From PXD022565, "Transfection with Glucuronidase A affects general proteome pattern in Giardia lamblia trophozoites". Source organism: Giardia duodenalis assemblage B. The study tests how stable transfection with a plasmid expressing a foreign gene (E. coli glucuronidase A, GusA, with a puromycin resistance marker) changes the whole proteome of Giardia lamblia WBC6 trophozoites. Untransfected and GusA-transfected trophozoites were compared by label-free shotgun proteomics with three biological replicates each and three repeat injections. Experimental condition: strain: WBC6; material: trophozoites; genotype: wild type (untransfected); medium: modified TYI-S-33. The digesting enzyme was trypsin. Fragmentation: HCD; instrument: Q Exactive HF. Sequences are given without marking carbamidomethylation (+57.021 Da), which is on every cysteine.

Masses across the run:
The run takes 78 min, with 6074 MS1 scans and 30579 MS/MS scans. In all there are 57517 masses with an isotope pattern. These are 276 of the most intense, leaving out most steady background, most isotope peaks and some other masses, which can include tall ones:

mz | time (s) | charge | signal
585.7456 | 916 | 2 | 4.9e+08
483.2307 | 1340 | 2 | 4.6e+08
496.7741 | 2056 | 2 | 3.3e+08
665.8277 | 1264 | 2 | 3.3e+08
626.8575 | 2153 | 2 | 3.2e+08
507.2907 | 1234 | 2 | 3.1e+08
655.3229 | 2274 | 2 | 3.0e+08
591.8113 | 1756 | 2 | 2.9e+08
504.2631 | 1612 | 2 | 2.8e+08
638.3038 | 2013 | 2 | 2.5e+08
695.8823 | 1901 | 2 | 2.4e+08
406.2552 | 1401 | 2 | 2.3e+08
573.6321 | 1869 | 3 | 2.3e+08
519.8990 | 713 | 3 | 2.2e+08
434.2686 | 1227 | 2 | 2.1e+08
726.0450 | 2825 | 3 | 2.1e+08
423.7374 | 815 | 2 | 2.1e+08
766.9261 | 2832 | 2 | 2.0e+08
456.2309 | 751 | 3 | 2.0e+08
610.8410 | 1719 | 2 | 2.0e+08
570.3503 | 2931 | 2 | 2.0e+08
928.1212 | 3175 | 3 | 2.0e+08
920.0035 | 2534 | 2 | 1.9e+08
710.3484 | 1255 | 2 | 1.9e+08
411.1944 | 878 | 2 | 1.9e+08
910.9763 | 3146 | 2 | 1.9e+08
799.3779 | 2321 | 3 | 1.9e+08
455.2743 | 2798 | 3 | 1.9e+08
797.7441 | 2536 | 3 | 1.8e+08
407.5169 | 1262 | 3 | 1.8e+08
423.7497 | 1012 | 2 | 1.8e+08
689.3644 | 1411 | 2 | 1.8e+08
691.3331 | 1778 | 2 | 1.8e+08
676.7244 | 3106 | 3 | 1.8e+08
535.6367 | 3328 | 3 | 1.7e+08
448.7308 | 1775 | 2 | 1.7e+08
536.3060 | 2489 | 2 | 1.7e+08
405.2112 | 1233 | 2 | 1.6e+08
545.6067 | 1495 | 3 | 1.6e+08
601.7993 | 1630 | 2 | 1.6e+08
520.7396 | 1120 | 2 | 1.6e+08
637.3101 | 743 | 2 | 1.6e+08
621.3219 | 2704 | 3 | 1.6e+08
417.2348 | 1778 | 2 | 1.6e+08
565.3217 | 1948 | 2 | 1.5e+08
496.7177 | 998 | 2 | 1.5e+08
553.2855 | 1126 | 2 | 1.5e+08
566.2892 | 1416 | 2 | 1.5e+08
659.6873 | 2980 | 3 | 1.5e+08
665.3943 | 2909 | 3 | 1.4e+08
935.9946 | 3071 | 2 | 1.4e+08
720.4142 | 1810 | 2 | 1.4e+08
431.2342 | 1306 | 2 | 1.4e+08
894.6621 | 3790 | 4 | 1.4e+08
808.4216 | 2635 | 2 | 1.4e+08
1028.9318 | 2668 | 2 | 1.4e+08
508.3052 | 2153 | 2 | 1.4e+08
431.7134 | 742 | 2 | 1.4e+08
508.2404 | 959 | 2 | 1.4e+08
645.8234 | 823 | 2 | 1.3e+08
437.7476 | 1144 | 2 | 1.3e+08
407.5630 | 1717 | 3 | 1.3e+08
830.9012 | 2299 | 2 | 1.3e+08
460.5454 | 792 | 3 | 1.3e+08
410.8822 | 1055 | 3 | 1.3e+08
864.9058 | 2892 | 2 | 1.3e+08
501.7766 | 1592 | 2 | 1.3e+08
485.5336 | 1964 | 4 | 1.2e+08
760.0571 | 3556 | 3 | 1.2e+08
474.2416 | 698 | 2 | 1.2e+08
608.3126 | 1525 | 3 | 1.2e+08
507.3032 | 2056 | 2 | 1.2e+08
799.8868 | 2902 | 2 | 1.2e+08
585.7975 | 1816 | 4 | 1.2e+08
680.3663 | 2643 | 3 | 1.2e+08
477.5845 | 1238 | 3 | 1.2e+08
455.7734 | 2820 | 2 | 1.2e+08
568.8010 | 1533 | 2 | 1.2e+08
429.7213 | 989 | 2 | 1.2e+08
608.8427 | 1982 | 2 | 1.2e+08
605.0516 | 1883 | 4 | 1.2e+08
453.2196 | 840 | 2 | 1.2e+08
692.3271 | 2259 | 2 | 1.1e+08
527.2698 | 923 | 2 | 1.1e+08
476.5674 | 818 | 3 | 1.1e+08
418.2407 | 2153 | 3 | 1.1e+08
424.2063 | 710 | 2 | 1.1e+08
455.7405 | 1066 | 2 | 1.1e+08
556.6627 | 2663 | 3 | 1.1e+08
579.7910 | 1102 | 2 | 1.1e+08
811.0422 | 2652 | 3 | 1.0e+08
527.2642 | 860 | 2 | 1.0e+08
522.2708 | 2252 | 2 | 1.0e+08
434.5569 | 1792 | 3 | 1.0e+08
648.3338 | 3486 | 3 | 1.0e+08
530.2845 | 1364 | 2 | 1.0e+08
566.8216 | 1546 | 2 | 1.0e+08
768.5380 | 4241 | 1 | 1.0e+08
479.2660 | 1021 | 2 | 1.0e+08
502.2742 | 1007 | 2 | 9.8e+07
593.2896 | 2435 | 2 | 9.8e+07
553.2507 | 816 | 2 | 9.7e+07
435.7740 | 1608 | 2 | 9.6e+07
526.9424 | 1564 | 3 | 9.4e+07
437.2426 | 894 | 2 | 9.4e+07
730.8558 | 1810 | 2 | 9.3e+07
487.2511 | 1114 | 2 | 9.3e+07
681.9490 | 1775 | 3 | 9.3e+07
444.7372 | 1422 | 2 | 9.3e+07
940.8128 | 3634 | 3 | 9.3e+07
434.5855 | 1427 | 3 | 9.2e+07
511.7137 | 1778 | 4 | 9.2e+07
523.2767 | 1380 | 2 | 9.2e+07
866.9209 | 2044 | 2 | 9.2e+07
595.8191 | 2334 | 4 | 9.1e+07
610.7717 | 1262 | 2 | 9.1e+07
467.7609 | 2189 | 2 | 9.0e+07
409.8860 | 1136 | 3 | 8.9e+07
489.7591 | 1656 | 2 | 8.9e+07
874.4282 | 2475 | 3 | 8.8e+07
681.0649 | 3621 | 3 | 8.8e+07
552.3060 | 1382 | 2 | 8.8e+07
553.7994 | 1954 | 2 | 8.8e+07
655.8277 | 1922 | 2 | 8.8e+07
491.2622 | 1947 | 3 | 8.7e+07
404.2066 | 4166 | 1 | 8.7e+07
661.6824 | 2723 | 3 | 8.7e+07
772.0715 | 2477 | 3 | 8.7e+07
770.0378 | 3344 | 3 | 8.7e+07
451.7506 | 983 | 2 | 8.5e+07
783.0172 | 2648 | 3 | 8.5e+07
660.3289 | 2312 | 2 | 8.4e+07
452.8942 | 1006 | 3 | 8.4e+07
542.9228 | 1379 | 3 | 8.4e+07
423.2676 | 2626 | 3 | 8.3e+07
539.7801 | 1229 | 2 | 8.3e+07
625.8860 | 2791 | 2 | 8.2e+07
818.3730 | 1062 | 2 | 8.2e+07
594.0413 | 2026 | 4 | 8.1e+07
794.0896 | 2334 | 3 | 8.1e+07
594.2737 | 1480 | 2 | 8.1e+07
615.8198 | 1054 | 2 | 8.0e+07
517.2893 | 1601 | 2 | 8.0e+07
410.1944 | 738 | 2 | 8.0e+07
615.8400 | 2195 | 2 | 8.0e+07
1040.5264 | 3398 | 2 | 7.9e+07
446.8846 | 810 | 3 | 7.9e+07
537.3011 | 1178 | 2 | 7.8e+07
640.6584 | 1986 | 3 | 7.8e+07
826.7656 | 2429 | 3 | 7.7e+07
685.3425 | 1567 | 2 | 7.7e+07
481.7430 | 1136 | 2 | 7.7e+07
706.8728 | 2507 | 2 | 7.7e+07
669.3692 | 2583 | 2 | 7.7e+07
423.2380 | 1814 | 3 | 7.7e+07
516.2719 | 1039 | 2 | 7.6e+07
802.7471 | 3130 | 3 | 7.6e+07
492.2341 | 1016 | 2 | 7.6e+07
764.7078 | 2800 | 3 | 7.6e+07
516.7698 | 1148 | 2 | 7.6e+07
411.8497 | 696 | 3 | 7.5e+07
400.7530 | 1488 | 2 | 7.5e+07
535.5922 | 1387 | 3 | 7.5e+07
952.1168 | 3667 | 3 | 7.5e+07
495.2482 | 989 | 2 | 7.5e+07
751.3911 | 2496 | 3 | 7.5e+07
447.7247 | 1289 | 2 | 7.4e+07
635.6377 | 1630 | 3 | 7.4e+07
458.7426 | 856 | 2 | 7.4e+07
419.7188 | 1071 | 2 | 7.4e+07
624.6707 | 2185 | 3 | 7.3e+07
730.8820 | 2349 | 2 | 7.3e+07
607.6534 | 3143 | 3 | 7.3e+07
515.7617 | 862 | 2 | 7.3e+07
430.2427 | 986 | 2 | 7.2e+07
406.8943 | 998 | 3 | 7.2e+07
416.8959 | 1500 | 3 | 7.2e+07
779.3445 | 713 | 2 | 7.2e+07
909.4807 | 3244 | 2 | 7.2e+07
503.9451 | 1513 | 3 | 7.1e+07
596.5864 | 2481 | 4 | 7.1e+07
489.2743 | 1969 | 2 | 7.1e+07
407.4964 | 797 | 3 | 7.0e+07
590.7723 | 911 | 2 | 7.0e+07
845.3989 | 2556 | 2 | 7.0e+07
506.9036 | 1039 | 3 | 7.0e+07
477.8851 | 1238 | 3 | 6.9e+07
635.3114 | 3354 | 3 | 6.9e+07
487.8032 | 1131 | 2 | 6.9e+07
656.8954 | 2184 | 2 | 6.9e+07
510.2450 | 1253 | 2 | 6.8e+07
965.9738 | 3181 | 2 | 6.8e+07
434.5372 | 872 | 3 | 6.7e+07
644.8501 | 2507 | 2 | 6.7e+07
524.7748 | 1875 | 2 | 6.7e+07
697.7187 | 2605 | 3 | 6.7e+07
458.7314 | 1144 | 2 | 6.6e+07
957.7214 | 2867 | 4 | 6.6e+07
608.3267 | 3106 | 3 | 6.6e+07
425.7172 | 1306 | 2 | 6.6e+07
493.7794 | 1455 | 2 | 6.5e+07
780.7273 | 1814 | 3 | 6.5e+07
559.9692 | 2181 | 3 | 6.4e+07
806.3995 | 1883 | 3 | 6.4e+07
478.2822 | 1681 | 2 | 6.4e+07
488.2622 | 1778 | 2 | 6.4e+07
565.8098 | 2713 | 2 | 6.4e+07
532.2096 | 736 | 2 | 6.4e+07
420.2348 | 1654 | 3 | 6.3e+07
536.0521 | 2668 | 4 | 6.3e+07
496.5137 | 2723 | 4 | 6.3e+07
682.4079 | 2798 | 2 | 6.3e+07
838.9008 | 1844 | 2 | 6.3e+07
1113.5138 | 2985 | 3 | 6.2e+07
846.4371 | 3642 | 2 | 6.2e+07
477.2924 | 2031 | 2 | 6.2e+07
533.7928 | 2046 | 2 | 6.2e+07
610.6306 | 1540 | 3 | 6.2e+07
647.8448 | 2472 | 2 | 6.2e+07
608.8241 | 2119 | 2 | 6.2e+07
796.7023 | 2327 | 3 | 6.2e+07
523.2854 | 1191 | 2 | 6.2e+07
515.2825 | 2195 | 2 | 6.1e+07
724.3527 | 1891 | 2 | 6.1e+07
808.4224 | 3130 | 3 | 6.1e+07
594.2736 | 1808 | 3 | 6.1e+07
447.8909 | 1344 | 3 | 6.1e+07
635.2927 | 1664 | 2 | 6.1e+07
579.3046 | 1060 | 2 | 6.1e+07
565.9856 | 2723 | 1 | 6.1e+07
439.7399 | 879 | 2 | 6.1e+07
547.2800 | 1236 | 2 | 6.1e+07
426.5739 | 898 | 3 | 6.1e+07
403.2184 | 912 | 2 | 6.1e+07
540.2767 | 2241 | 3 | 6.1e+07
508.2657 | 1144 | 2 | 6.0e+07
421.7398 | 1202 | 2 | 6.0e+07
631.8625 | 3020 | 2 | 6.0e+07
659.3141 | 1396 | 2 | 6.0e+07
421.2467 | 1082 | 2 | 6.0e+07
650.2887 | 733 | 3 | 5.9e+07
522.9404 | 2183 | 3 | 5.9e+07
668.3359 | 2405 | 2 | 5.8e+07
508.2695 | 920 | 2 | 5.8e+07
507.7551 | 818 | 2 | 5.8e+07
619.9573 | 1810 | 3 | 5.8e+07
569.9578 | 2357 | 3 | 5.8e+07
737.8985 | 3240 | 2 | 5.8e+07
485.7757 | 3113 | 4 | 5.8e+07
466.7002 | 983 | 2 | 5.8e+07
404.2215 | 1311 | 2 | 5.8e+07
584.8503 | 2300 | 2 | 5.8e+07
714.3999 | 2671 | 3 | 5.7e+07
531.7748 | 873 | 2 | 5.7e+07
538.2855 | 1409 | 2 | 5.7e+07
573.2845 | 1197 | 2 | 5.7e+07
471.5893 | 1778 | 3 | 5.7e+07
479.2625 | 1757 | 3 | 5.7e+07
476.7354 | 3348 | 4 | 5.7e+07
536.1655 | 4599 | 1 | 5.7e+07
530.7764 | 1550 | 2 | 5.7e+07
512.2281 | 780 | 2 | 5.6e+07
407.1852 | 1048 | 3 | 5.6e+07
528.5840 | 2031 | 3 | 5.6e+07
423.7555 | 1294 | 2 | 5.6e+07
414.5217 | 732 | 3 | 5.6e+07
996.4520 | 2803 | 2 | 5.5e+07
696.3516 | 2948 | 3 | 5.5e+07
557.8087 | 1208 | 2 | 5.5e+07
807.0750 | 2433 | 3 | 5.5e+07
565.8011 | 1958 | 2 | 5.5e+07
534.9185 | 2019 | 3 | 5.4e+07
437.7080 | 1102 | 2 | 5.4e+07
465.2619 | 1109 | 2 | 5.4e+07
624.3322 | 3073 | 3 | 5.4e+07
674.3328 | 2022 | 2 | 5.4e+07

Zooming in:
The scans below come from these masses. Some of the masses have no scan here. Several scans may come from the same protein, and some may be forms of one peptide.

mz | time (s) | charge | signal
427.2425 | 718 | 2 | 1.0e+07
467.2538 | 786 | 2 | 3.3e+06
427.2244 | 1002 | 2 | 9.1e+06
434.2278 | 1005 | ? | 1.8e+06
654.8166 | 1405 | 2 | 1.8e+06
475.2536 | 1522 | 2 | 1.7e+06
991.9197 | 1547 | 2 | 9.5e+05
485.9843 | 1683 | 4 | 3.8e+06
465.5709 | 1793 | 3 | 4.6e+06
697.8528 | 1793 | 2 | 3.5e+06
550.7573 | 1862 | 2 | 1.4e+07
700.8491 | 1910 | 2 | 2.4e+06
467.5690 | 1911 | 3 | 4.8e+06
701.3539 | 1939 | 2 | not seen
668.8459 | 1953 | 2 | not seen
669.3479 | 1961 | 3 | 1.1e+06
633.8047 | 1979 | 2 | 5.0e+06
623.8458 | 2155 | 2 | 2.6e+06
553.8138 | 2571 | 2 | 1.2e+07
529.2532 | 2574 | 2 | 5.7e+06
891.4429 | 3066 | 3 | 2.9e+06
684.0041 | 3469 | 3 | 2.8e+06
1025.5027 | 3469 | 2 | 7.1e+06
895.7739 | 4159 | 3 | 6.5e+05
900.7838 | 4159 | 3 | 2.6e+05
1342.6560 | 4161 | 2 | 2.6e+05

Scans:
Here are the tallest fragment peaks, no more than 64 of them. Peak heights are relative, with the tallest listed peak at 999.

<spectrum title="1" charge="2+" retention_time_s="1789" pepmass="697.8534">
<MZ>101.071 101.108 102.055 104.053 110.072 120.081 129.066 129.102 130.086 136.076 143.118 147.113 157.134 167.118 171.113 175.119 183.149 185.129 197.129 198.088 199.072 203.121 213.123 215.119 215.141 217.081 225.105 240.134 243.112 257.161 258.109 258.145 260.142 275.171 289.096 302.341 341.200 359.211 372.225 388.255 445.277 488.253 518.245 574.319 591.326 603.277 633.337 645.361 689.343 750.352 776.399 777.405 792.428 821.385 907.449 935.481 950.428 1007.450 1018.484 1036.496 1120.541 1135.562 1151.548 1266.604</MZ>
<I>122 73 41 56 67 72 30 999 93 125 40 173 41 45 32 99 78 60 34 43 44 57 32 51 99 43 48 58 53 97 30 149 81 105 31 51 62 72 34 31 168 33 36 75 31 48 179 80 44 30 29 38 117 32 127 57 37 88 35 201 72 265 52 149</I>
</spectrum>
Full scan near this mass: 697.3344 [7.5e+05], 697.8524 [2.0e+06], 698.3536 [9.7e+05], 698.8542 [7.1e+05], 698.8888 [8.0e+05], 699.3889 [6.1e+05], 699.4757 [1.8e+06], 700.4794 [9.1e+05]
Call: KMVEDFAEGLQK
Probability: 99%
Close rivals: none
From: SSU ribosomal protein S19E (QR46_4253, A0A132NP83)
Ions assigned: 147.113 (y1) | 275.171 (y2) | 388.255 (y3) | 445.277 (y4) | 574.319 (y5) | 645.361 (y6) | 792.428 (y7) | 907.449 (y8) | 1036.496 (y9) | 1135.562 (y10) | 1266.604 (y11) | 260.142 (b2) | 359.211 (b3) | 488.253 (b4) | 603.277 (b5) | 750.352 (b6) | 821.385 (b7) | 950.428 (b8) | 1007.450 (b9) | 1120.541 (b10) | 129.102 (y1-H2O) | 130.086 (y1-NH3) | 257.161 (y2-H2O) | 258.145 (y2-NH3) | 1018.484 (y9-H2O) | 341.200 (b3-H2O) | 101.108 (a1) | 689.343 (p-NH3^2) | 143.118 (internal-GL-CO) | 171.113 (internal-GL) | 258.109 (internal-AEG) | 101.071 (Imm-Q) | 102.055 (Imm-E) | 104.053 (Imm-M) | 120.081 (Imm-F)

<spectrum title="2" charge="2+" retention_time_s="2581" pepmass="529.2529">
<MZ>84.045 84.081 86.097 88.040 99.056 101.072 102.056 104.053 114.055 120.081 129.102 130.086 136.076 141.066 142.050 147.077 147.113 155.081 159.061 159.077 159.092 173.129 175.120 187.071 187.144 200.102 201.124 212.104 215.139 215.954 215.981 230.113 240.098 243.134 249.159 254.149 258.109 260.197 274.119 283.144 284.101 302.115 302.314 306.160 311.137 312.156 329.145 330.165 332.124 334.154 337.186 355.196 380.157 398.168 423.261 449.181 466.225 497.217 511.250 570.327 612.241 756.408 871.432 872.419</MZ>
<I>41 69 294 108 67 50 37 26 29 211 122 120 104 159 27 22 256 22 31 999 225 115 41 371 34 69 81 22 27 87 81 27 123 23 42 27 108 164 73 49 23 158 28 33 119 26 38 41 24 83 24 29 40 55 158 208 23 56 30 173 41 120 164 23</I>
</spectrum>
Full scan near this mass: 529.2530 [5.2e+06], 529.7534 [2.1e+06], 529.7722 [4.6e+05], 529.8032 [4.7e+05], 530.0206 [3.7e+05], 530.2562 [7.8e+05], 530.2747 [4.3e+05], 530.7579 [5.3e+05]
Call: DADWFYIK
Probability: 99%
Close rivals: none
From: SSU ribosomal protein S19E (QR46_4253, A0A132NP83)
Ions assigned: 147.113 (y1) | 260.197 (y2) | 423.261 (y3) | 570.327 (y4) | 756.408 (y5) | 871.432 (y6) | 187.071 (b2) | 129.102 (y1-H2O) | 130.086 (y1-NH3) | 88.040 (a1) | 159.077 (a2) | 274.119 (internal-DW-CO) | 283.144 (internal-FY-CO) | 302.115 (internal-DW) | 306.160 (internal-WF-CO) | 311.137 (internal-FY) | 334.154 (internal-WF) | 449.181 (internal-DWF) | 497.217 (internal-WFY) | 612.241 (internal-DWFY) | 84.081 (Imm-K-NH3) | 86.097 (Imm-L/I) | 120.081 (Imm-F) | 136.076 (Imm-Y) | 159.092 (Imm-W)

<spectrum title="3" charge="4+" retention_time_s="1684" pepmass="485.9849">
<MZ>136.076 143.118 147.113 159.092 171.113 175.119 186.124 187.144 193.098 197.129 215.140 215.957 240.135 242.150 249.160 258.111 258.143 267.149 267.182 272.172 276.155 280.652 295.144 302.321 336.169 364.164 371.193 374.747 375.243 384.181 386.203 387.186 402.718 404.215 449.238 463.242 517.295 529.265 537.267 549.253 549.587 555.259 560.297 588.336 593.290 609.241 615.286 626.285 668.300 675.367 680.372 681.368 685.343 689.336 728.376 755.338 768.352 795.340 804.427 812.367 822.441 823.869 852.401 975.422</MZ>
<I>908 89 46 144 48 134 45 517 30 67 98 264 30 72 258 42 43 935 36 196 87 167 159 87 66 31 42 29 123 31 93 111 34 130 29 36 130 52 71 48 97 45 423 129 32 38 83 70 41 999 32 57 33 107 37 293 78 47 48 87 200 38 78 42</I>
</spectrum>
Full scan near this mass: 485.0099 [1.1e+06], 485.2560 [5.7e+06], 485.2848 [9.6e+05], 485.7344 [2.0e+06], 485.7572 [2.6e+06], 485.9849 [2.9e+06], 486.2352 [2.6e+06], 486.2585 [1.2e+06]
Call: YLQDRPEWYEPCKR with an M+1 precursor
Probability: 99%
Close rivals: none
Ions assigned: 175.119 (y1) | 463.242 (y3) | 560.297 (y4) | 280.652 (y4^2) | 689.336 (y5) | 852.401 (y6) | 768.352 (y11^2) | 555.259 (y12^3) | 626.285 (b9^2) | 336.169 (y5-H2O^2) | 823.869 (y12-NH3^2) | 249.160 (a2) | 136.076 (Imm-Y) | 159.092 (Imm-W)

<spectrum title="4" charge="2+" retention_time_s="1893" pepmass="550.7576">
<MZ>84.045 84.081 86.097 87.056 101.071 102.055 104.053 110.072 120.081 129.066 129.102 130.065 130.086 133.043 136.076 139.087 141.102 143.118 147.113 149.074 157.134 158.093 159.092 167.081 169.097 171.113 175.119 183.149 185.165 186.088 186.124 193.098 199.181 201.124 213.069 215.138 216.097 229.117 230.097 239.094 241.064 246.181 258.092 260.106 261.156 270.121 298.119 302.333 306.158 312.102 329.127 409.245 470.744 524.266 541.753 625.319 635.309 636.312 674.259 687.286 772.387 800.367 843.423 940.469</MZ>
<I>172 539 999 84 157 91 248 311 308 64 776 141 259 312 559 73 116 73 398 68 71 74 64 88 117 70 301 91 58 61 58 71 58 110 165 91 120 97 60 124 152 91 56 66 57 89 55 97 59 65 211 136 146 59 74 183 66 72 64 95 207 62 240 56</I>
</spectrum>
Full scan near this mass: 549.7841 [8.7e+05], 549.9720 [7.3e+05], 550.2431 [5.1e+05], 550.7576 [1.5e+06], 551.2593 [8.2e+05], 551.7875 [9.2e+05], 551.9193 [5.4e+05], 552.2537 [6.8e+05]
Call: CPAFTDYVK
Probability: 99%
Close rivals: none
From: SSU ribosomal protein S19E (QR46_4253, A0A132NP83)
Ions assigned: 147.113 (y1) | 246.181 (y2) | 409.245 (y3) | 524.266 (y4) | 625.319 (y5) | 772.387 (y6) | 843.423 (y7) | 940.469 (y8) | 470.744 (y8^2) | 258.092 (b2) | 329.127 (b3) | 129.102 (y1-H2O) | 130.086 (y1-NH3) | 674.259 (b6-H2O) | 133.043 (a1) | 230.097 (a2) | 541.753 (p-H2O^2) | 84.081 (Imm-K-NH3) | 120.081 (Imm-F) | 136.076 (Imm-Y)

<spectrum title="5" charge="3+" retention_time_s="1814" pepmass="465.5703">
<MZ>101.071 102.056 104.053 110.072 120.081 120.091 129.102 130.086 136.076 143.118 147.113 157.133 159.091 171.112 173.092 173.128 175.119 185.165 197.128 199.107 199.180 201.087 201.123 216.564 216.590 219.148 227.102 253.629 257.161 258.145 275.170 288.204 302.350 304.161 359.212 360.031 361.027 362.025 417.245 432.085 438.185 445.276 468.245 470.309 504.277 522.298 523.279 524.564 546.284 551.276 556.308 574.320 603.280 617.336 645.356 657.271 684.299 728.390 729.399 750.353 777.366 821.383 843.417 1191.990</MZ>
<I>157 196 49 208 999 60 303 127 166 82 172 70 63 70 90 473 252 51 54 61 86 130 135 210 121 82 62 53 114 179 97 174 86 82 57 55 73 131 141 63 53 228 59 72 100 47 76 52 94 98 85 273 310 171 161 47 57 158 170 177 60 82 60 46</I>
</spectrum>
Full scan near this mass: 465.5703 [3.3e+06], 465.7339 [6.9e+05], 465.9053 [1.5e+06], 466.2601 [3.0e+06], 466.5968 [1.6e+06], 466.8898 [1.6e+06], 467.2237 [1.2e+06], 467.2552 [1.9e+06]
Same neutral mass as scan 1, in a different charge state and at about the same time. Recurring here: that scan's b5, b6, b7, y1, y2, y4, y5 and y6.
Call: KMVEDFAEGLQK
Probability: 99%
Close rivals: none
From: SSU ribosomal protein S19E (QR46_4253, A0A132NP83)
Ions assigned: 147.113 (y1) | 275.170 (y2) | 445.276 (y4) | 574.320 (y5) | 645.356 (y6) | 359.212 (b3) | 603.280 (b5) | 750.353 (b6) | 821.383 (b7) | 129.102 (y1-H2O) | 130.086 (y1-NH3) | 257.161 (y2-H2O) | 258.145 (y2-NH3) | 556.308 (y5-H2O) | 101.071 (Imm-Q) | 102.056 (Imm-E) | 104.053 (Imm-M) | 120.081 (Imm-F)

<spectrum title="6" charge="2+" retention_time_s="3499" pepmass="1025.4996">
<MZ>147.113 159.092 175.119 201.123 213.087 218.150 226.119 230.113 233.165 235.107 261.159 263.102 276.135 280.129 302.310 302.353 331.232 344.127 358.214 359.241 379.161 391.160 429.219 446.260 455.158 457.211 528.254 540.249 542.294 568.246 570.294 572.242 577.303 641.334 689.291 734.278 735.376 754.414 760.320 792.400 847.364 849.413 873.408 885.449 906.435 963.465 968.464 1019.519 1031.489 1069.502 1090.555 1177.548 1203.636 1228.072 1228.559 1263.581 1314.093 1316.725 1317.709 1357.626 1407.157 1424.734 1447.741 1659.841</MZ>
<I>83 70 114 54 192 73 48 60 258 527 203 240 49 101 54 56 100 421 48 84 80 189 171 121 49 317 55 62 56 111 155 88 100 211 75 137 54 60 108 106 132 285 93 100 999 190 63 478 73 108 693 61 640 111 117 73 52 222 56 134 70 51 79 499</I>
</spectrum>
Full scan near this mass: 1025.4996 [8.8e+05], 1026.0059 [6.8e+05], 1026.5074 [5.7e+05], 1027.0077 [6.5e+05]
Call: DFQPDMIIALGGGSAMDLAK
Probability: 99%
Close rivals: none
Ions assigned: 147.113 (y1) | 218.150 (y2) | 331.232 (y3) | 446.260 (y4) | 577.303 (y5) | 735.376 (y7) | 792.400 (y8) | 849.413 (y9) | 906.435 (y10) | 1019.519 (y11) | 1090.555 (y12) | 1203.636 (y13) | 1316.725 (y14) | 1659.841 (y17) | 263.102 (b2) | 391.160 (b3) | 734.278 (b6) | 847.364 (b7) | 1031.489 (b9) | 201.123 (y2-NH3) | 885.449 (y18-H2O^2) | 235.107 (a2) | 213.087 (internal-PD) | 226.119 (internal-QP) | 276.135 (internal-FQ) | 344.127 (internal-PDM) | 358.214 (internal-MII) | 457.211 (internal-PDMI) | 570.294 (internal-PDMII) | 641.334 (internal-PDMIIA)

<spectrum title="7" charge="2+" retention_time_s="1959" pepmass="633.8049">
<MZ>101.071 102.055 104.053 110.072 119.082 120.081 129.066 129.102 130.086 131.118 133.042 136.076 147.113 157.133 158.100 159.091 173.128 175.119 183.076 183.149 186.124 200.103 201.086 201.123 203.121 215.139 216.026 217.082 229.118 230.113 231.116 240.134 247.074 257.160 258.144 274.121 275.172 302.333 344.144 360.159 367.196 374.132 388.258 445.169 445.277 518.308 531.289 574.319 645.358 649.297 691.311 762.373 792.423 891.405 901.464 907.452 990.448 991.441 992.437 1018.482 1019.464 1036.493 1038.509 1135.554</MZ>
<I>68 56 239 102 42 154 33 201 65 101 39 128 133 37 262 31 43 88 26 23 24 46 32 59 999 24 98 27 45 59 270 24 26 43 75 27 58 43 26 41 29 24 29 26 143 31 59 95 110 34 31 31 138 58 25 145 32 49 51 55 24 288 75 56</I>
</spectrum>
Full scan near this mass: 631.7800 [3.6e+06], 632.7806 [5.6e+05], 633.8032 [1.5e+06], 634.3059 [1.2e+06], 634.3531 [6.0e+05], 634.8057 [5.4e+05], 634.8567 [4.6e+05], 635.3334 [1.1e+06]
Compared with scan 5, the neutral mass is about 128.09 Da lighter. Shared peaks include scan 5's y1, y2, y4, y5 and y6. Shifted by that mass: scan 5's b3 to 231.116 (b2 here).
Call: MVEDFAEGLQK
Probability: 99%
Close rivals: none
From: SSU ribosomal protein S19E (QR46_4253, A0A132NP83)
Ions assigned: 147.113 (y1) | 275.172 (y2) | 388.258 (y3) | 445.277 (y4) | 574.319 (y5) | 645.358 (y6) | 792.423 (y7) | 907.452 (y8) | 1036.493 (y9) | 1135.554 (y10) | 231.116 (b2) | 360.159 (b3) | 992.437 (b9) | 129.102 (y1-H2O) | 130.086 (y1-NH3) | 257.160 (y2-H2O) | 258.144 (y2-NH3) | 1018.482 (y9-H2O) | 1019.464 (y9-NH3) | 203.121 (a2) | 183.076 (internal-AE-H2O) | 201.086 (internal-AE) | 201.123 (internal-VE-CO) | 229.118 (internal-VE) | 344.144 (internal-VED) | 101.071 (Imm-Q) | 102.055 (Imm-E) | 104.053 (Imm-M) | 120.081 (Imm-F)

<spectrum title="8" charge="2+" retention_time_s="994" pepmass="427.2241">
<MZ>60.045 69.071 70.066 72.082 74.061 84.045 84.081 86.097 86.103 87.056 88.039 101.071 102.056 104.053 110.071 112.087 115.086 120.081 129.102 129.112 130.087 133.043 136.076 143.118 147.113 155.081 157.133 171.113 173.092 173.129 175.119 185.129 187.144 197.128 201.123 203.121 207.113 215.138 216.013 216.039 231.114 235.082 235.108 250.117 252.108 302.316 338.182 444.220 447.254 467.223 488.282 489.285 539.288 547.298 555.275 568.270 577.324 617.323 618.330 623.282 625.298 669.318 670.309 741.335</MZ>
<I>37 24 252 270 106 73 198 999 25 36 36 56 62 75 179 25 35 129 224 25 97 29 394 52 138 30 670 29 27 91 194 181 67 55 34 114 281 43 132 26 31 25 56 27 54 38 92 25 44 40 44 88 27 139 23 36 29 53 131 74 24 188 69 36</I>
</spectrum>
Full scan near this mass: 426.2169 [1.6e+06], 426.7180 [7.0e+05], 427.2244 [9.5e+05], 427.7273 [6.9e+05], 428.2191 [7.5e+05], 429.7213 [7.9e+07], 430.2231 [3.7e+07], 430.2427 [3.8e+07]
Call: AITTEYR
Probability: 99%
Close rivals: none
Ions assigned: 175.119 (y1) | 338.182 (y2) | 467.223 (y3) | 568.270 (y4) | 669.318 (y5) | 185.129 (b2) | 157.133 (a2) | 187.144 (internal-IT-CO) | 197.128 (internal-IT-H2O) | 215.138 (internal-IT) | 74.061 (Imm-T) | 84.045 (Imm-E-H2O) | 86.097 (Imm-L/I) | 102.056 (Imm-E) | 112.087 (Imm-R-NH3) | 129.112 (Imm-R) | 136.076 (Imm-Y)

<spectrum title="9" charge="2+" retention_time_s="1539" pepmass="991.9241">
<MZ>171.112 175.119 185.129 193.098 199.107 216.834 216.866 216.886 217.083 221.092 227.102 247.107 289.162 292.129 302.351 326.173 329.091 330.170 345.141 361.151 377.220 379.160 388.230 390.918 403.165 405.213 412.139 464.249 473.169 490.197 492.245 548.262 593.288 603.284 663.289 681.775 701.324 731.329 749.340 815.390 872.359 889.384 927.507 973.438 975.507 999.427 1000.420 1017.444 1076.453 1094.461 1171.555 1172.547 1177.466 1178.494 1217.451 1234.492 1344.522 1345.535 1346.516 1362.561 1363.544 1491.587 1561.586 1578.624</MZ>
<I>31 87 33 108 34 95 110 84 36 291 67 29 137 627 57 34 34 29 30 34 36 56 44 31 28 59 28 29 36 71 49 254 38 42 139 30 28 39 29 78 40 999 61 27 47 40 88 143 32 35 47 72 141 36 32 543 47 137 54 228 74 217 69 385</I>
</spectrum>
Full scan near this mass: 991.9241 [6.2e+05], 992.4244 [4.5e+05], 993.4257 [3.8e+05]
Call: GYALSEQGCQPEDCVNR
Probability: 99%
Close rivals: none
Ions assigned: 175.119 (y1) | 289.162 (y2) | 388.230 (y3) | 548.262 (y4) | 663.289 (y5) | 889.384 (y7) | 1017.444 (y8) | 1177.466 (y9) | 1234.492 (y10) | 1362.561 (y11) | 681.775 (y11^2) | 1491.587 (y12) | 1578.624 (y13) | 221.092 (b2) | 292.129 (b3) | 405.213 (b4) | 492.245 (b5) | 749.340 (b7) | 1094.461 (b10) | 872.359 (y7-NH3) | 999.427 (y8-H2O) | 1000.420 (y8-NH3) | 1345.535 (y11-NH3) | 1561.586 (y13-NH3) | 603.284 (b6-H2O) | 731.329 (b7-H2O) | 1076.453 (b10-H2O) | 193.098 (a2) | 377.220 (a4) | 464.249 (a5) | 185.129 (internal-AL) | 199.107 (internal-PE-CO) | 217.083 (internal-SE) | 227.102 (internal-PE) | 345.141 (internal-SEQ)

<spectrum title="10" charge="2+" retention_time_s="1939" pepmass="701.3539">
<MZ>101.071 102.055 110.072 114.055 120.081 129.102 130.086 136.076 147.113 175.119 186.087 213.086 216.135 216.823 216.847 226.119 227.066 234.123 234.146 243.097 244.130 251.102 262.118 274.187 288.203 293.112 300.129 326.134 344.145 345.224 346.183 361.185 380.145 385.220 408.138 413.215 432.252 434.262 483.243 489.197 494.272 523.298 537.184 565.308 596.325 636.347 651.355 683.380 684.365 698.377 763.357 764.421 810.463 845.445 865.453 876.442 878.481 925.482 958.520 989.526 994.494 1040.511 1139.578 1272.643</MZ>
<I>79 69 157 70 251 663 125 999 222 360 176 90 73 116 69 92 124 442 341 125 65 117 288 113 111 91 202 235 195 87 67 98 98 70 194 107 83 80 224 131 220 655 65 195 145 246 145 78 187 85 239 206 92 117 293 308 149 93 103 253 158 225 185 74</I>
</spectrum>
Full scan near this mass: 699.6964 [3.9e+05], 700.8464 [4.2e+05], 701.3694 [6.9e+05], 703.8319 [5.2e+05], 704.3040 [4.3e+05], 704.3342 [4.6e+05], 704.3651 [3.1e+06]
Call: NFVDDTLIHNGR with an M+1 precursor
Probability: 99%
Close rivals: none
Ions assigned: 175.119 (y1) | 346.183 (y3) | 483.243 (y4) | 596.325 (y5) | 810.463 (y7) | 925.482 (y8) | 1040.511 (y9) | 1139.578 (y10) | 262.118 (b2) | 361.185 (b3) | 234.123 (a2) | 110.072 (Imm-H) | 120.081 (Imm-F)

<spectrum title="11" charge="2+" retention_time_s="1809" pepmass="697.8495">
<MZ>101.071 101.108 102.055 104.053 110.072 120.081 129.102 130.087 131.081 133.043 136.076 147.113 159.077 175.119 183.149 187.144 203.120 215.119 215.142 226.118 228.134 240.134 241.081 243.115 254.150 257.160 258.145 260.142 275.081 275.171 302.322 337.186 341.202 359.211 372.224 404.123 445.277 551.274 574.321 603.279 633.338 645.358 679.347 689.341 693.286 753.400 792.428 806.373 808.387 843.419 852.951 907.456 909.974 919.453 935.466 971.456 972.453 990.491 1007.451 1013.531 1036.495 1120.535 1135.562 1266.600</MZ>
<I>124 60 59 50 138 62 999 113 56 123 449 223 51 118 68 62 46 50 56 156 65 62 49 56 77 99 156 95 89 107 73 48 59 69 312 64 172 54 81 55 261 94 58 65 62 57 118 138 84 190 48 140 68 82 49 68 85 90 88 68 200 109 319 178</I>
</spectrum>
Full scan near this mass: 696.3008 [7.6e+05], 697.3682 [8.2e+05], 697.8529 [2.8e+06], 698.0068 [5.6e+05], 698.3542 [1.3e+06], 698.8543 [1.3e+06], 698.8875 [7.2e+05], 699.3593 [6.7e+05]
Same neutral mass as scan 5, in a different charge state and at about the same time. The peaks in common include scan 5's b3, b5, y1, y2, y4, y5 and y6.
Call: KMVEDFAEGLQK
Probability: 99%
Close rivals: none
From: SSU ribosomal protein S19E (QR46_4253, A0A132NP83)
Ions assigned: 147.113 (y1) | 275.171 (y2) | 445.277 (y4) | 574.321 (y5) | 645.358 (y6) | 792.428 (y7) | 907.456 (y8) | 1036.495 (y9) | 1135.562 (y10) | 1266.600 (y11) | 260.142 (b2) | 359.211 (b3) | 603.279 (b5) | 1007.451 (b9) | 1120.535 (b10) | 129.102 (y1-H2O) | 130.087 (y1-NH3) | 257.160 (y2-H2O) | 258.145 (y2-NH3) | 243.115 (b2-NH3) | 341.202 (b3-H2O) | 101.108 (a1) | 689.341 (p-NH3^2) | 101.071 (Imm-Q) | 102.055 (Imm-E) | 104.053 (Imm-M) | 120.081 (Imm-F)

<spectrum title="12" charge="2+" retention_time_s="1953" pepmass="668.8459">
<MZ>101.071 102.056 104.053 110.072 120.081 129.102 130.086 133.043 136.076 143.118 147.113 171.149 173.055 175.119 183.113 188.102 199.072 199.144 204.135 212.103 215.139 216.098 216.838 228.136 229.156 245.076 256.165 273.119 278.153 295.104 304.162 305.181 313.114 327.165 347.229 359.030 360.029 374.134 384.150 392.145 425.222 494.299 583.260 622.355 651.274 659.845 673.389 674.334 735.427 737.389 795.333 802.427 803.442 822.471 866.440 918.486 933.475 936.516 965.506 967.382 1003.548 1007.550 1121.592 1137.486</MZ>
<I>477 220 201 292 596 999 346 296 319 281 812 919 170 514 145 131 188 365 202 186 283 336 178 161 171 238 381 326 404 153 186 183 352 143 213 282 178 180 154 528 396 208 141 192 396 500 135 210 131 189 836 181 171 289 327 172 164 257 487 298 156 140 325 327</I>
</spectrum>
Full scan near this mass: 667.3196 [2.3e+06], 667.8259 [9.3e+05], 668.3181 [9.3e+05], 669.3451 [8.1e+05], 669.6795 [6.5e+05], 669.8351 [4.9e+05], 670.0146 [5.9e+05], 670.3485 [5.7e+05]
Call: QSNANSLQFSLK
Probability: 99%
Close rivals: none
From: RRM domain-containing protein (QR46_1513, A0A132NWM0)
Ions assigned: 147.113 (y1) | 347.229 (y3) | 494.299 (y4) | 622.355 (y5) | 822.471 (y7) | 936.516 (y8) | 1007.550 (y9) | 1121.592 (y10) | 216.098 (b2) | 129.102 (y1-H2O) | 130.086 (y1-NH3) | 199.072 (b2-NH3) | 313.114 (b3-NH3) | 384.150 (b4-NH3) | 101.071 (a1) | 188.102 (a2) | 659.845 (p-H2O^2) | 273.119 (internal-SNA) | 120.081 (Imm-F)

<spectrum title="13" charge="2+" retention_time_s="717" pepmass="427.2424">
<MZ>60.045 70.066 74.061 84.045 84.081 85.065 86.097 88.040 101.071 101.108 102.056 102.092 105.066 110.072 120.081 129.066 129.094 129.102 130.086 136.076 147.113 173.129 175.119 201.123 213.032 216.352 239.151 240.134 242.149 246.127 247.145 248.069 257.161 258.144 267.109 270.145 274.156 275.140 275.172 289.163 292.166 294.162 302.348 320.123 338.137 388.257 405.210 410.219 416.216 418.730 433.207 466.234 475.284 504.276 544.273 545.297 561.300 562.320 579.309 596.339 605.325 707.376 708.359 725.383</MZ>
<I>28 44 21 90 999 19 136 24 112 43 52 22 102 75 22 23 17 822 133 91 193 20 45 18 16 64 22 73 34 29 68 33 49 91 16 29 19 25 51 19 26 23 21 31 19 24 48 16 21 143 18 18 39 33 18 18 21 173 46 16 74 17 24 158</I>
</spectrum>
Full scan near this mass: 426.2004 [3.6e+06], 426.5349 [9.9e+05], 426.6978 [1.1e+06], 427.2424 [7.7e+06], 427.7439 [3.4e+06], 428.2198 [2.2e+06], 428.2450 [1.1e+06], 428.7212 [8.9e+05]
Call: KYSSLQK
Probability: 99%
Close rivals: none
From: SSU ribosomal protein S19E (QR46_4253, A0A132NP83)
Ions assigned: 147.113 (y1) | 275.172 (y2) | 388.257 (y3) | 475.284 (y4) | 562.320 (y5) | 725.383 (y6) | 292.166 (b2) | 466.234 (b4) | 579.309 (b5) | 707.376 (b6) | 129.102 (y1-H2O) | 130.086 (y1-NH3) | 257.161 (y2-H2O) | 258.144 (y2-NH3) | 545.297 (y5-NH3) | 708.359 (y6-NH3) | 274.156 (b2-H2O) | 275.140 (b2-NH3) | 561.300 (b5-H2O) | 101.108 (a1) | 418.730 (p-NH3^2) | 320.123 (internal-YSS-H2O) | 338.137 (internal-YSS) | 416.216 (internal-SSLQ) | 60.045 (Imm-S) | 84.045 (Imm-Q-NH3) | 84.081 (Imm-K-NH3) | 86.097 (Imm-L/I) | 101.071 (Imm-Q) | 136.076 (Imm-Y)

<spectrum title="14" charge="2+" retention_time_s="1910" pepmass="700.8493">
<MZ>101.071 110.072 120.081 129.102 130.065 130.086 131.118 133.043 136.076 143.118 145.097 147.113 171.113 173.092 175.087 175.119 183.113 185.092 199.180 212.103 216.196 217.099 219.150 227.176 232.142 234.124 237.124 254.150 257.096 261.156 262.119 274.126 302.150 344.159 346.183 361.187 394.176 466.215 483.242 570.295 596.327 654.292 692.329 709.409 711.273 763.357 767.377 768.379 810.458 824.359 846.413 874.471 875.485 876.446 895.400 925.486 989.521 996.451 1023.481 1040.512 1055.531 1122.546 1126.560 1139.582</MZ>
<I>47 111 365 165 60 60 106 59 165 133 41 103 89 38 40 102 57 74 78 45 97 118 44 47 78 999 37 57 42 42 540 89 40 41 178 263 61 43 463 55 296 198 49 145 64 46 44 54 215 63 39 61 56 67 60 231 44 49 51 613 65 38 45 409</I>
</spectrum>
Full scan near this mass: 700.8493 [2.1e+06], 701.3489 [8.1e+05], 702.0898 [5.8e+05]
Call: NFVDDTLIHNGR
Probability: 99%
Close rivals: none
Ions assigned: 175.119 (y1) | 232.142 (y2) | 346.183 (y3) | 483.242 (y4) | 596.327 (y5) | 709.409 (y6) | 810.458 (y7) | 925.486 (y8) | 1040.512 (y9) | 1139.582 (y10) | 570.295 (y10^2) | 262.119 (b2) | 361.187 (b3) | 466.215 (y4-NH3) | 1023.481 (y9-NH3) | 1122.546 (y10-NH3) | 344.159 (b3-NH3) | 234.124 (a2) | 199.180 (internal-LI-CO) | 227.176 (internal-LI) | 110.072 (Imm-H) | 120.081 (Imm-F)

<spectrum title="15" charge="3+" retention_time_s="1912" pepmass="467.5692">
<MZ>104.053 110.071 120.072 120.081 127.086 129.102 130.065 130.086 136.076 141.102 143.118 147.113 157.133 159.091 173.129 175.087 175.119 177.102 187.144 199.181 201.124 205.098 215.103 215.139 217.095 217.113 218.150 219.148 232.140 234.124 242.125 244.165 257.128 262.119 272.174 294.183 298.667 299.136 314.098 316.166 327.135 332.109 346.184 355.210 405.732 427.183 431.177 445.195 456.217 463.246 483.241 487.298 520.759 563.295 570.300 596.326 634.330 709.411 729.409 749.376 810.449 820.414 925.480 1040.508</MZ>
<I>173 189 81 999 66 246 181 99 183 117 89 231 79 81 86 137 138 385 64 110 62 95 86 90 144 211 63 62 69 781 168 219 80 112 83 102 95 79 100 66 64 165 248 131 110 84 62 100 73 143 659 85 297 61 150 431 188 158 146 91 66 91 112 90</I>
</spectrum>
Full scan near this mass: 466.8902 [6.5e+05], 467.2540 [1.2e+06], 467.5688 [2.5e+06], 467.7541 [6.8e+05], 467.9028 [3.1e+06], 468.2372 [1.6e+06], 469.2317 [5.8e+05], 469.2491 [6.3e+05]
The same neutral mass as scan 14, in a different charge state and at about the same time. Recurring here: that scan's y1, y2, y3, y4, y5, y6, y8 and y9.
Call: NFVDDTLIHNGR
Probability: 99%
Close rivals: none
Ions assigned: 175.119 (y1) | 232.140 (y2) | 346.184 (y3) | 483.241 (y4) | 242.125 (y4^2) | 596.326 (y5) | 298.667 (y5^2) | 709.411 (y6) | 355.210 (y6^2) | 405.732 (y7^2) | 925.480 (y8) | 463.246 (y8^2) | 1040.508 (y9) | 520.759 (y9^2) | 262.119 (b2) | 234.124 (a2) | 187.144 (internal-TL-CO) | 215.103 (internal-VD) | 215.139 (internal-TL) | 314.098 (internal-DDT-H2O) | 332.109 (internal-DDT) | 431.177 (internal-VDDT) | 445.195 (internal-DDTL) | 110.071 (Imm-H) | 120.081 (Imm-F)

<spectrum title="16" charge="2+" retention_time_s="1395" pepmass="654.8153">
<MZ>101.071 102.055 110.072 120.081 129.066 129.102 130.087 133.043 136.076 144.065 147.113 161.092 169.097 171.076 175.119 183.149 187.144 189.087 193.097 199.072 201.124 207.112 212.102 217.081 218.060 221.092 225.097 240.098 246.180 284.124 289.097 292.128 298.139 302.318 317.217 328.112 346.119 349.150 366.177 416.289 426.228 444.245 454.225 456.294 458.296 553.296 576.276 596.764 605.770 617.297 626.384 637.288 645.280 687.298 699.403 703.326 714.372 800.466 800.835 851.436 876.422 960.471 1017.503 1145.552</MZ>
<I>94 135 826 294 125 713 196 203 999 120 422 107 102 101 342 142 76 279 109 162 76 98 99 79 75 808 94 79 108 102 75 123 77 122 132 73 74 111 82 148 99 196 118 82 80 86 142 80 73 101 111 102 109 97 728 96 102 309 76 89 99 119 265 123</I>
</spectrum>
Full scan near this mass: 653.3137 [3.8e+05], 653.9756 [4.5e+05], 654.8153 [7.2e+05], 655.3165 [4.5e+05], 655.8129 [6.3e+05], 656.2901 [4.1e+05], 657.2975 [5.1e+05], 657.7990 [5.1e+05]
Call: YGAGCTPADVAVK
Probability: 99%
Close rivals: none
Ions assigned: 147.113 (y1) | 246.180 (y2) | 317.217 (y3) | 416.289 (y4) | 699.403 (y7) | 960.471 (y9) | 1017.503 (y10) | 1145.552 (y12) | 221.092 (b2) | 292.128 (b3) | 349.150 (b4) | 129.102 (y1-H2O) | 130.087 (y1-NH3) | 193.097 (a2) | 101.071 (internal-GA-CO) | 129.066 (internal-GA) | 169.097 (internal-PA) | 218.060 (internal-GC) | 284.124 (internal-PAD) | 289.097 (internal-AGC) | 346.119 (internal-GAGC) | 553.296 (internal-PADVAV) | 133.043 (Imm-C(cam)) | 136.076 (Imm-Y)

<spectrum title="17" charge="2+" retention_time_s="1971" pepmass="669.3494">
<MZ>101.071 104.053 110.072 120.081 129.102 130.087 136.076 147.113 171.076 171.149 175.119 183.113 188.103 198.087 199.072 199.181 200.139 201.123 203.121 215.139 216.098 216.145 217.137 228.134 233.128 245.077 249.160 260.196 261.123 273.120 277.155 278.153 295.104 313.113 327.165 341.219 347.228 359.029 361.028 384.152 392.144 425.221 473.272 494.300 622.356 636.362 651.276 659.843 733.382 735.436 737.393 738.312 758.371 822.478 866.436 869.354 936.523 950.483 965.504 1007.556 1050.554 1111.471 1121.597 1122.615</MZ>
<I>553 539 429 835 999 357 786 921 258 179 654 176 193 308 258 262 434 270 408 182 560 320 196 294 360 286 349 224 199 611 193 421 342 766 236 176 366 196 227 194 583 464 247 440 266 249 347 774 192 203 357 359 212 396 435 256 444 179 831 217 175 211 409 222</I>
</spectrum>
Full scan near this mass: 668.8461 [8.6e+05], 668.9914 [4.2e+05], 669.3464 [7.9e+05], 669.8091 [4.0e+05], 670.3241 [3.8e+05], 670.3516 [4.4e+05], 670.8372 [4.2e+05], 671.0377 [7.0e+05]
Call: QSNANSLQFSLK with an M+1 precursor
Probability: 99%
Close rivals: none
From: RRM domain-containing protein (QR46_1513, A0A132NWM0)
Ions assigned: 147.113 (y1) | 260.196 (y2) | 347.228 (y3) | 494.300 (y4) | 622.356 (y5) | 735.436 (y6) | 822.478 (y7) | 936.523 (y8) | 1007.556 (y9) | 1121.597 (y10) | 216.098 (b2) | 129.102 (y1-H2O) | 130.087 (y1-NH3) | 198.087 (b2-H2O) | 199.072 (b2-NH3) | 313.113 (b3-NH3) | 384.152 (b4-NH3) | 101.071 (a1) | 188.103 (a2) | 659.843 (p-H2O^2) | 273.120 (internal-SNA) | 120.081 (Imm-F)

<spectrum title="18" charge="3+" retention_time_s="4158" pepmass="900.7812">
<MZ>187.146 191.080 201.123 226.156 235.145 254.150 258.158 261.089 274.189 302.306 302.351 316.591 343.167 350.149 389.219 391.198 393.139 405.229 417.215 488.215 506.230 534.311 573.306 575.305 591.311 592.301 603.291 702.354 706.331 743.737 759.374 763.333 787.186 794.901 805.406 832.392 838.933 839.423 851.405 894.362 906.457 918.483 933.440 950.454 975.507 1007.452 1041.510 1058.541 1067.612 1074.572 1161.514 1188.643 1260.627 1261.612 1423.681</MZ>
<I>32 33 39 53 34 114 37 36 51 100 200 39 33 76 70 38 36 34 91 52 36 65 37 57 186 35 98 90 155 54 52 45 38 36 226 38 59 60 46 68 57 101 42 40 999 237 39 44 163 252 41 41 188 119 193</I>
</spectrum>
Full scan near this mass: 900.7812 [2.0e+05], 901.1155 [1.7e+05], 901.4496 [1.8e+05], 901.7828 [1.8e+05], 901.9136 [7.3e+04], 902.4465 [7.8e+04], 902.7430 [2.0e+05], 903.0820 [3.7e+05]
Call: YVQDQEMIPGVYW(+15.99)VGIVDWMVR with an M+1 precursor
Probability: 40%
Close rivals: YVQDQEM(+15.99)IPGVYWVGIVDWMVR with an M+1 precursor (prob. 40%); YVQDQEMIP(+15.99)GVYWVGIVDWMVR with an M+1 precursor (prob. 10%)
Ions assigned (top candidate): 274.189 (y2) | 405.229 (y3) | 591.311 (y4) | 706.331 (y5) | 805.406 (y6) | 918.483 (y7) | 975.507 (y8) | 1074.572 (y9) | 391.198 (b3) | 506.230 (b4) | 763.333 (b6) | 894.362 (b7) | 1007.452 (b8) | 1161.514 (b10) | 1423.681 (b12) | 488.215 (b4-H2O) | 235.145 (a2) | 254.150 (internal-PGV) | 261.089 (internal-EM) | 417.215 (internal-PGVY)

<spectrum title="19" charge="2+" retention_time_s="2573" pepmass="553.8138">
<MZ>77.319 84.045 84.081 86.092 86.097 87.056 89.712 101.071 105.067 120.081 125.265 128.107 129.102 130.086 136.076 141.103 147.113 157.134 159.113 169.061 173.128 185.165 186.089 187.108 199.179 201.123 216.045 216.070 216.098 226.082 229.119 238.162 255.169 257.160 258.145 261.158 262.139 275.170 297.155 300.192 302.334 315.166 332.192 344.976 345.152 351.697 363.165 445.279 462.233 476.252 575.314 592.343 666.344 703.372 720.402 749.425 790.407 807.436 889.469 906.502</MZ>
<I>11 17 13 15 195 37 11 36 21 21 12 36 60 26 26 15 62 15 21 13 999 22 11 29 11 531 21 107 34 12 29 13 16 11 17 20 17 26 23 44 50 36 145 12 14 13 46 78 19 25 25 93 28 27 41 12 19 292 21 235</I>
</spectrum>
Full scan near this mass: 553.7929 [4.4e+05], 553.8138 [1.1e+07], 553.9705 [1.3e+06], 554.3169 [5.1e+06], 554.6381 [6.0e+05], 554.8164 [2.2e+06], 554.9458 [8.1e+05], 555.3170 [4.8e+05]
Call: SIVSQFLGQK
Probability: 99%
Close rivals: none
From: SSU ribosomal protein S19E (QR46_4253, A0A132NP83)
Ions assigned: 147.113 (y1) | 275.170 (y2) | 332.192 (y3) | 445.279 (y4) | 592.343 (y5) | 720.402 (y6) | 807.436 (y7) | 906.502 (y8) | 201.123 (b2) | 300.192 (b3) | 129.102 (y1-H2O) | 130.086 (y1-NH3) | 257.160 (y2-H2O) | 258.145 (y2-NH3) | 315.166 (y3-NH3) | 575.314 (y5-NH3) | 703.372 (y6-NH3) | 790.407 (y7-NH3) | 889.469 (y8-NH3) | 173.128 (a2) | 159.113 (internal-VS-CO) | 186.089 (internal-GQ) | 187.108 (internal-VS) | 216.098 (internal-SQ) | 261.158 (internal-FL) | 363.165 (internal-SQF) | 462.233 (internal-VSQF) | 476.252 (internal-SQFL) | 84.045 (Imm-Q-NH3) | 84.081 (Imm-K-NH3) | 86.097 (Imm-L/I) | 101.071 (Imm-Q) | 120.081 (Imm-F)

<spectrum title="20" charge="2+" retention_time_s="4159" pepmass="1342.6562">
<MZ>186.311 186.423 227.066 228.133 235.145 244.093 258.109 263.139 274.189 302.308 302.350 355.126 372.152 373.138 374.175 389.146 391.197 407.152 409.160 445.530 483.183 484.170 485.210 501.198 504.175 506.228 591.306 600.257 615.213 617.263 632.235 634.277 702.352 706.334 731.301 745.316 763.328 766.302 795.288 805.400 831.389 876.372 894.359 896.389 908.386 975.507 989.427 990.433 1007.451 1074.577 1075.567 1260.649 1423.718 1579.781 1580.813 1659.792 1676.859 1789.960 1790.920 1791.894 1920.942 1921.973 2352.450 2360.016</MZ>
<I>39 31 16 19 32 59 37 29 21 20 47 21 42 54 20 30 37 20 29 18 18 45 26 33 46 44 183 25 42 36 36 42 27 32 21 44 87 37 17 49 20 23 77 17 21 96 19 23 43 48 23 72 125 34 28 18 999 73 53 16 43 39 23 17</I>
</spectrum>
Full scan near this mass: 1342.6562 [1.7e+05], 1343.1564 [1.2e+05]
Call: YVQDQEMIPGVYWVGIVDWMVR with an M+1 precursor
Probability: 99%
Close rivals: none
Ions assigned: 274.189 (y2) | 591.306 (y4) | 706.334 (y5) | 805.400 (y6) | 975.507 (y8) | 1074.577 (y9) | 1260.649 (y10) | 1423.718 (y11) | 1676.859 (y14) | 1789.960 (y15) | 263.139 (b2) | 391.197 (b3) | 506.228 (b4) | 634.277 (b5) | 763.328 (b6) | 894.359 (b7) | 1007.451 (b8) | 374.175 (b3-NH3) | 617.263 (b5-NH3) | 745.316 (b6-H2O) | 989.427 (b8-H2O) | 990.433 (b8-NH3) | 235.145 (a2) | 228.133 (internal-VQ) | 244.093 (internal-QD) | 258.109 (internal-QE) | 355.126 (internal-DQE-H2O) | 372.152 (internal-QDQ) | 373.138 (internal-DQE) | 389.146 (internal-QEM) | 504.175 (internal-DQEM)

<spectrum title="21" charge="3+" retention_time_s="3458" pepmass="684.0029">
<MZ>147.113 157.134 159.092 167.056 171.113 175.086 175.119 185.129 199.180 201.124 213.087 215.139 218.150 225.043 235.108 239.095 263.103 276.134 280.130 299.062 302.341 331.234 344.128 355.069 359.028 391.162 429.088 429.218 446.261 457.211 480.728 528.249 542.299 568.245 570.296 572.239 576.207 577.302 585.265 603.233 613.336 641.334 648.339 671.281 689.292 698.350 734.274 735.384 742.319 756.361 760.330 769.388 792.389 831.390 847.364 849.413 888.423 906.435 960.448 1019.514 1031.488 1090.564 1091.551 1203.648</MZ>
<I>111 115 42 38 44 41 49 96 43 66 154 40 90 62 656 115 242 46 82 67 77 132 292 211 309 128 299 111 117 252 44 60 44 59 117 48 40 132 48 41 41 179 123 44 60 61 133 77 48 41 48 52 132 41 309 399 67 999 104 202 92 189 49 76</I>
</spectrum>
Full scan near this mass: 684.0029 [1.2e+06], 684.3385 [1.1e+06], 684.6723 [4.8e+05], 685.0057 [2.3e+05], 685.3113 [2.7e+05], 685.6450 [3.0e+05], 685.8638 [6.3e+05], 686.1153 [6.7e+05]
The same neutral mass as scan 6, at another charge. The peaks in common include scan 6's y4, y5, y8, y9, y10, y11, y12 and y13.
Call: DFQPDMIIALGGGSAMDLAK
Probability: 99%
Close rivals: none
Ions assigned: 147.113 (y1) | 218.150 (y2) | 331.234 (y3) | 446.261 (y4) | 577.302 (y5) | 648.339 (y6) | 792.389 (y8) | 849.413 (y9) | 906.435 (y10) | 1019.514 (y11) | 1090.564 (y12) | 1203.648 (y13) | 263.103 (b2) | 391.162 (b3) | 734.274 (b6) | 847.364 (b7) | 960.448 (b8) | 1031.488 (b9) | 201.124 (y2-NH3) | 888.423 (y10-H2O) | 235.108 (a2) | 157.134 (internal-IA-CO) | 171.113 (internal-LG) | 185.129 (internal-IA) | 213.087 (internal-PD) | 276.134 (internal-FQ) | 344.128 (internal-PDM) | 457.211 (internal-PDMI) | 570.296 (internal-PDMII) | 641.334 (internal-PDMIIA)

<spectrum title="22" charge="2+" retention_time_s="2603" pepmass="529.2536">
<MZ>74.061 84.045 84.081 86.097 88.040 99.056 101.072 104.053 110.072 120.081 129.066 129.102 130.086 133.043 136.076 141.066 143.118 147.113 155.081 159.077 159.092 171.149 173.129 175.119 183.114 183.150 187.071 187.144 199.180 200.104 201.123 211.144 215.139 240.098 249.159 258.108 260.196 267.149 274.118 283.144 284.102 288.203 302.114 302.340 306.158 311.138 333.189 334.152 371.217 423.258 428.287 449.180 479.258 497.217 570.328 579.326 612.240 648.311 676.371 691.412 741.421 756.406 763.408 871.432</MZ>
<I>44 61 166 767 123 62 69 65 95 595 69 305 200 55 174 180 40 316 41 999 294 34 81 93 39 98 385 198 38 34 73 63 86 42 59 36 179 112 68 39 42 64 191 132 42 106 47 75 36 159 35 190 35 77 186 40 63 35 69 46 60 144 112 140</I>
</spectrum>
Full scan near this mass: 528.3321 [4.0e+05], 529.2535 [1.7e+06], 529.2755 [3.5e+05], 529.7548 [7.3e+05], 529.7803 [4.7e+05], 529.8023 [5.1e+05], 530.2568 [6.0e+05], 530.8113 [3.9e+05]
Same precursor as scan 2 and at about the same time. Shared peaks include scan 2's b2, y1, y2, y3, y4, y5 and y6.
Call: DADWFYIK
Probability: 99%
Close rivals: none
From: SSU ribosomal protein S19E (QR46_4253, A0A132NP83)
Ions assigned: 147.113 (y1) | 260.196 (y2) | 423.258 (y3) | 570.328 (y4) | 756.406 (y5) | 871.432 (y6) | 187.071 (b2) | 129.102 (y1-H2O) | 130.086 (y1-NH3) | 88.040 (a1) | 159.077 (a2) | 274.118 (internal-DW-CO) | 283.144 (internal-FY-CO) | 302.114 (internal-DW) | 306.158 (internal-WF-CO) | 311.138 (internal-FY) | 334.152 (internal-WF) | 449.180 (internal-DWF) | 497.217 (internal-WFY) | 612.240 (internal-DWFY) | 84.081 (Imm-K-NH3) | 86.097 (Imm-L/I) | 120.081 (Imm-F) | 136.076 (Imm-Y) | 159.092 (Imm-W)

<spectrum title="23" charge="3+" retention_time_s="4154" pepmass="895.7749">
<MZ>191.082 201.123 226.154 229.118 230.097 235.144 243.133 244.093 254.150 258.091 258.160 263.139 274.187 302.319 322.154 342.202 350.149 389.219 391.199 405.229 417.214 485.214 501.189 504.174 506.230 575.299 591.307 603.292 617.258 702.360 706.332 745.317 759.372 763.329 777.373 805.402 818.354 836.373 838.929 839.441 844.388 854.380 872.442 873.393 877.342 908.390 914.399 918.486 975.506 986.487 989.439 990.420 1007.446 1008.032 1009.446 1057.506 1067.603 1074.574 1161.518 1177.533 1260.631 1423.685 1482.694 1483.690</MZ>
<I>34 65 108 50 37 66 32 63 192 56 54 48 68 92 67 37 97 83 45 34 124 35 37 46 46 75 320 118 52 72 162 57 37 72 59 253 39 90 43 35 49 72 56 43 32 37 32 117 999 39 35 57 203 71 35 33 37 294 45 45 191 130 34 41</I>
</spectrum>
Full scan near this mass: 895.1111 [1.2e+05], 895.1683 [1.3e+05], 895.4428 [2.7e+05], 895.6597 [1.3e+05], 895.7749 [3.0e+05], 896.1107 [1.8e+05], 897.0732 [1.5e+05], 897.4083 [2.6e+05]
Call: YVQDQEMIPGVYWVGIVDWMVR with an M+2 precursor
Probability: 99%
Close rivals: none
Ions assigned: 274.187 (y2) | 405.229 (y3) | 591.307 (y4) | 706.332 (y5) | 805.402 (y6) | 918.486 (y7) | 975.506 (y8) | 1074.574 (y9) | 838.929 (y14^2) | 263.139 (b2) | 391.199 (b3) | 506.230 (b4) | 763.329 (b6) | 1007.446 (b8) | 1161.518 (b10) | 617.258 (b5-NH3) | 745.317 (b6-H2O) | 877.342 (b7-NH3) | 989.439 (b8-H2O) | 990.420 (b8-NH3) | 235.144 (a2) | 244.093 (internal-QD) | 254.150 (internal-PGV) | 322.154 (internal-YW-CO) | 350.149 (internal-YW) | 417.214 (internal-PGVY) | 504.174 (internal-DQEM) | 603.292 (internal-PGVYW) | 702.360 (internal-PGVYWV)

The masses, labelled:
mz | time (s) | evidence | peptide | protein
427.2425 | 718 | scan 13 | KYSSLQK | SSU ribosomal protein S19E (A0A132NP83)
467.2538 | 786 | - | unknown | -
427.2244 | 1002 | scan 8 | AITTEYR | -
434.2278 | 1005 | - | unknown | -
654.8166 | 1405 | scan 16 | YGAGCTPADVAVK | -
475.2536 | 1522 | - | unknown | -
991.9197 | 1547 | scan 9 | GYALSEQGCQPEDCVNR | -
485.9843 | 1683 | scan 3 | YLQDRPEWYEPCKR with an M+1 precursor | -
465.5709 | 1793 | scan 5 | KMVEDFAEGLQK | SSU ribosomal protein S19E (A0A132NP83)
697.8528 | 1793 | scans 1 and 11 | KMVEDFAEGLQK | SSU ribosomal protein S19E (A0A132NP83)
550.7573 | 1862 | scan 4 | CPAFTDYVK | SSU ribosomal protein S19E (A0A132NP83)
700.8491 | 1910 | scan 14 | NFVDDTLIHNGR | -
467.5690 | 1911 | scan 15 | NFVDDTLIHNGR | -
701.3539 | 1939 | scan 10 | NFVDDTLIHNGR with an M+1 precursor | -
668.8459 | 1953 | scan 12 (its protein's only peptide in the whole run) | QSNANSLQFSLK | RRM domain-containing protein (A0A132NWM0) (rests on one peptide)
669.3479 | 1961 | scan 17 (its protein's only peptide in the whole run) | QSNANSLQFSLK with an M+1 precursor | RRM domain-containing protein (A0A132NWM0) (rests on one peptide)
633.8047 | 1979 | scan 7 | MVEDFAEGLQK | SSU ribosomal protein S19E (A0A132NP83)
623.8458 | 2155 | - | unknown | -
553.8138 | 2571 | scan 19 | SIVSQFLGQK | SSU ribosomal protein S19E (A0A132NP83)
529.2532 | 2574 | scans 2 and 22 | DADWFYIK | SSU ribosomal protein S19E (A0A132NP83)
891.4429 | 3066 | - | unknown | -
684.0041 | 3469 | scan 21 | DFQPDMIIALGGGSAMDLAK | -
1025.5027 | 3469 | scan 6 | DFQPDMIIALGGGSAMDLAK | -
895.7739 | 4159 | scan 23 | YVQDQEMIPGVYWVGIVDWMVR with an M+2 precursor | -
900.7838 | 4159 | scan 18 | YVQDQEMIPGVYW(+15.99)VGIVDWMVR with an M+1 precursor (site uncertain) | -
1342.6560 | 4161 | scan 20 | YVQDQEMIPGVYWVGIVDWMVR with an M+1 precursor | -

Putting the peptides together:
- Scans 1, 2, 4, 5, 7, 11, 13, 19 and 22: 6 peptides of SSU ribosomal protein S19E (QR46_4253, A0A132NP83). These scans cover residues 28-36, 47-54, 78-84, 102-111 and 128-139 of its 139 residues.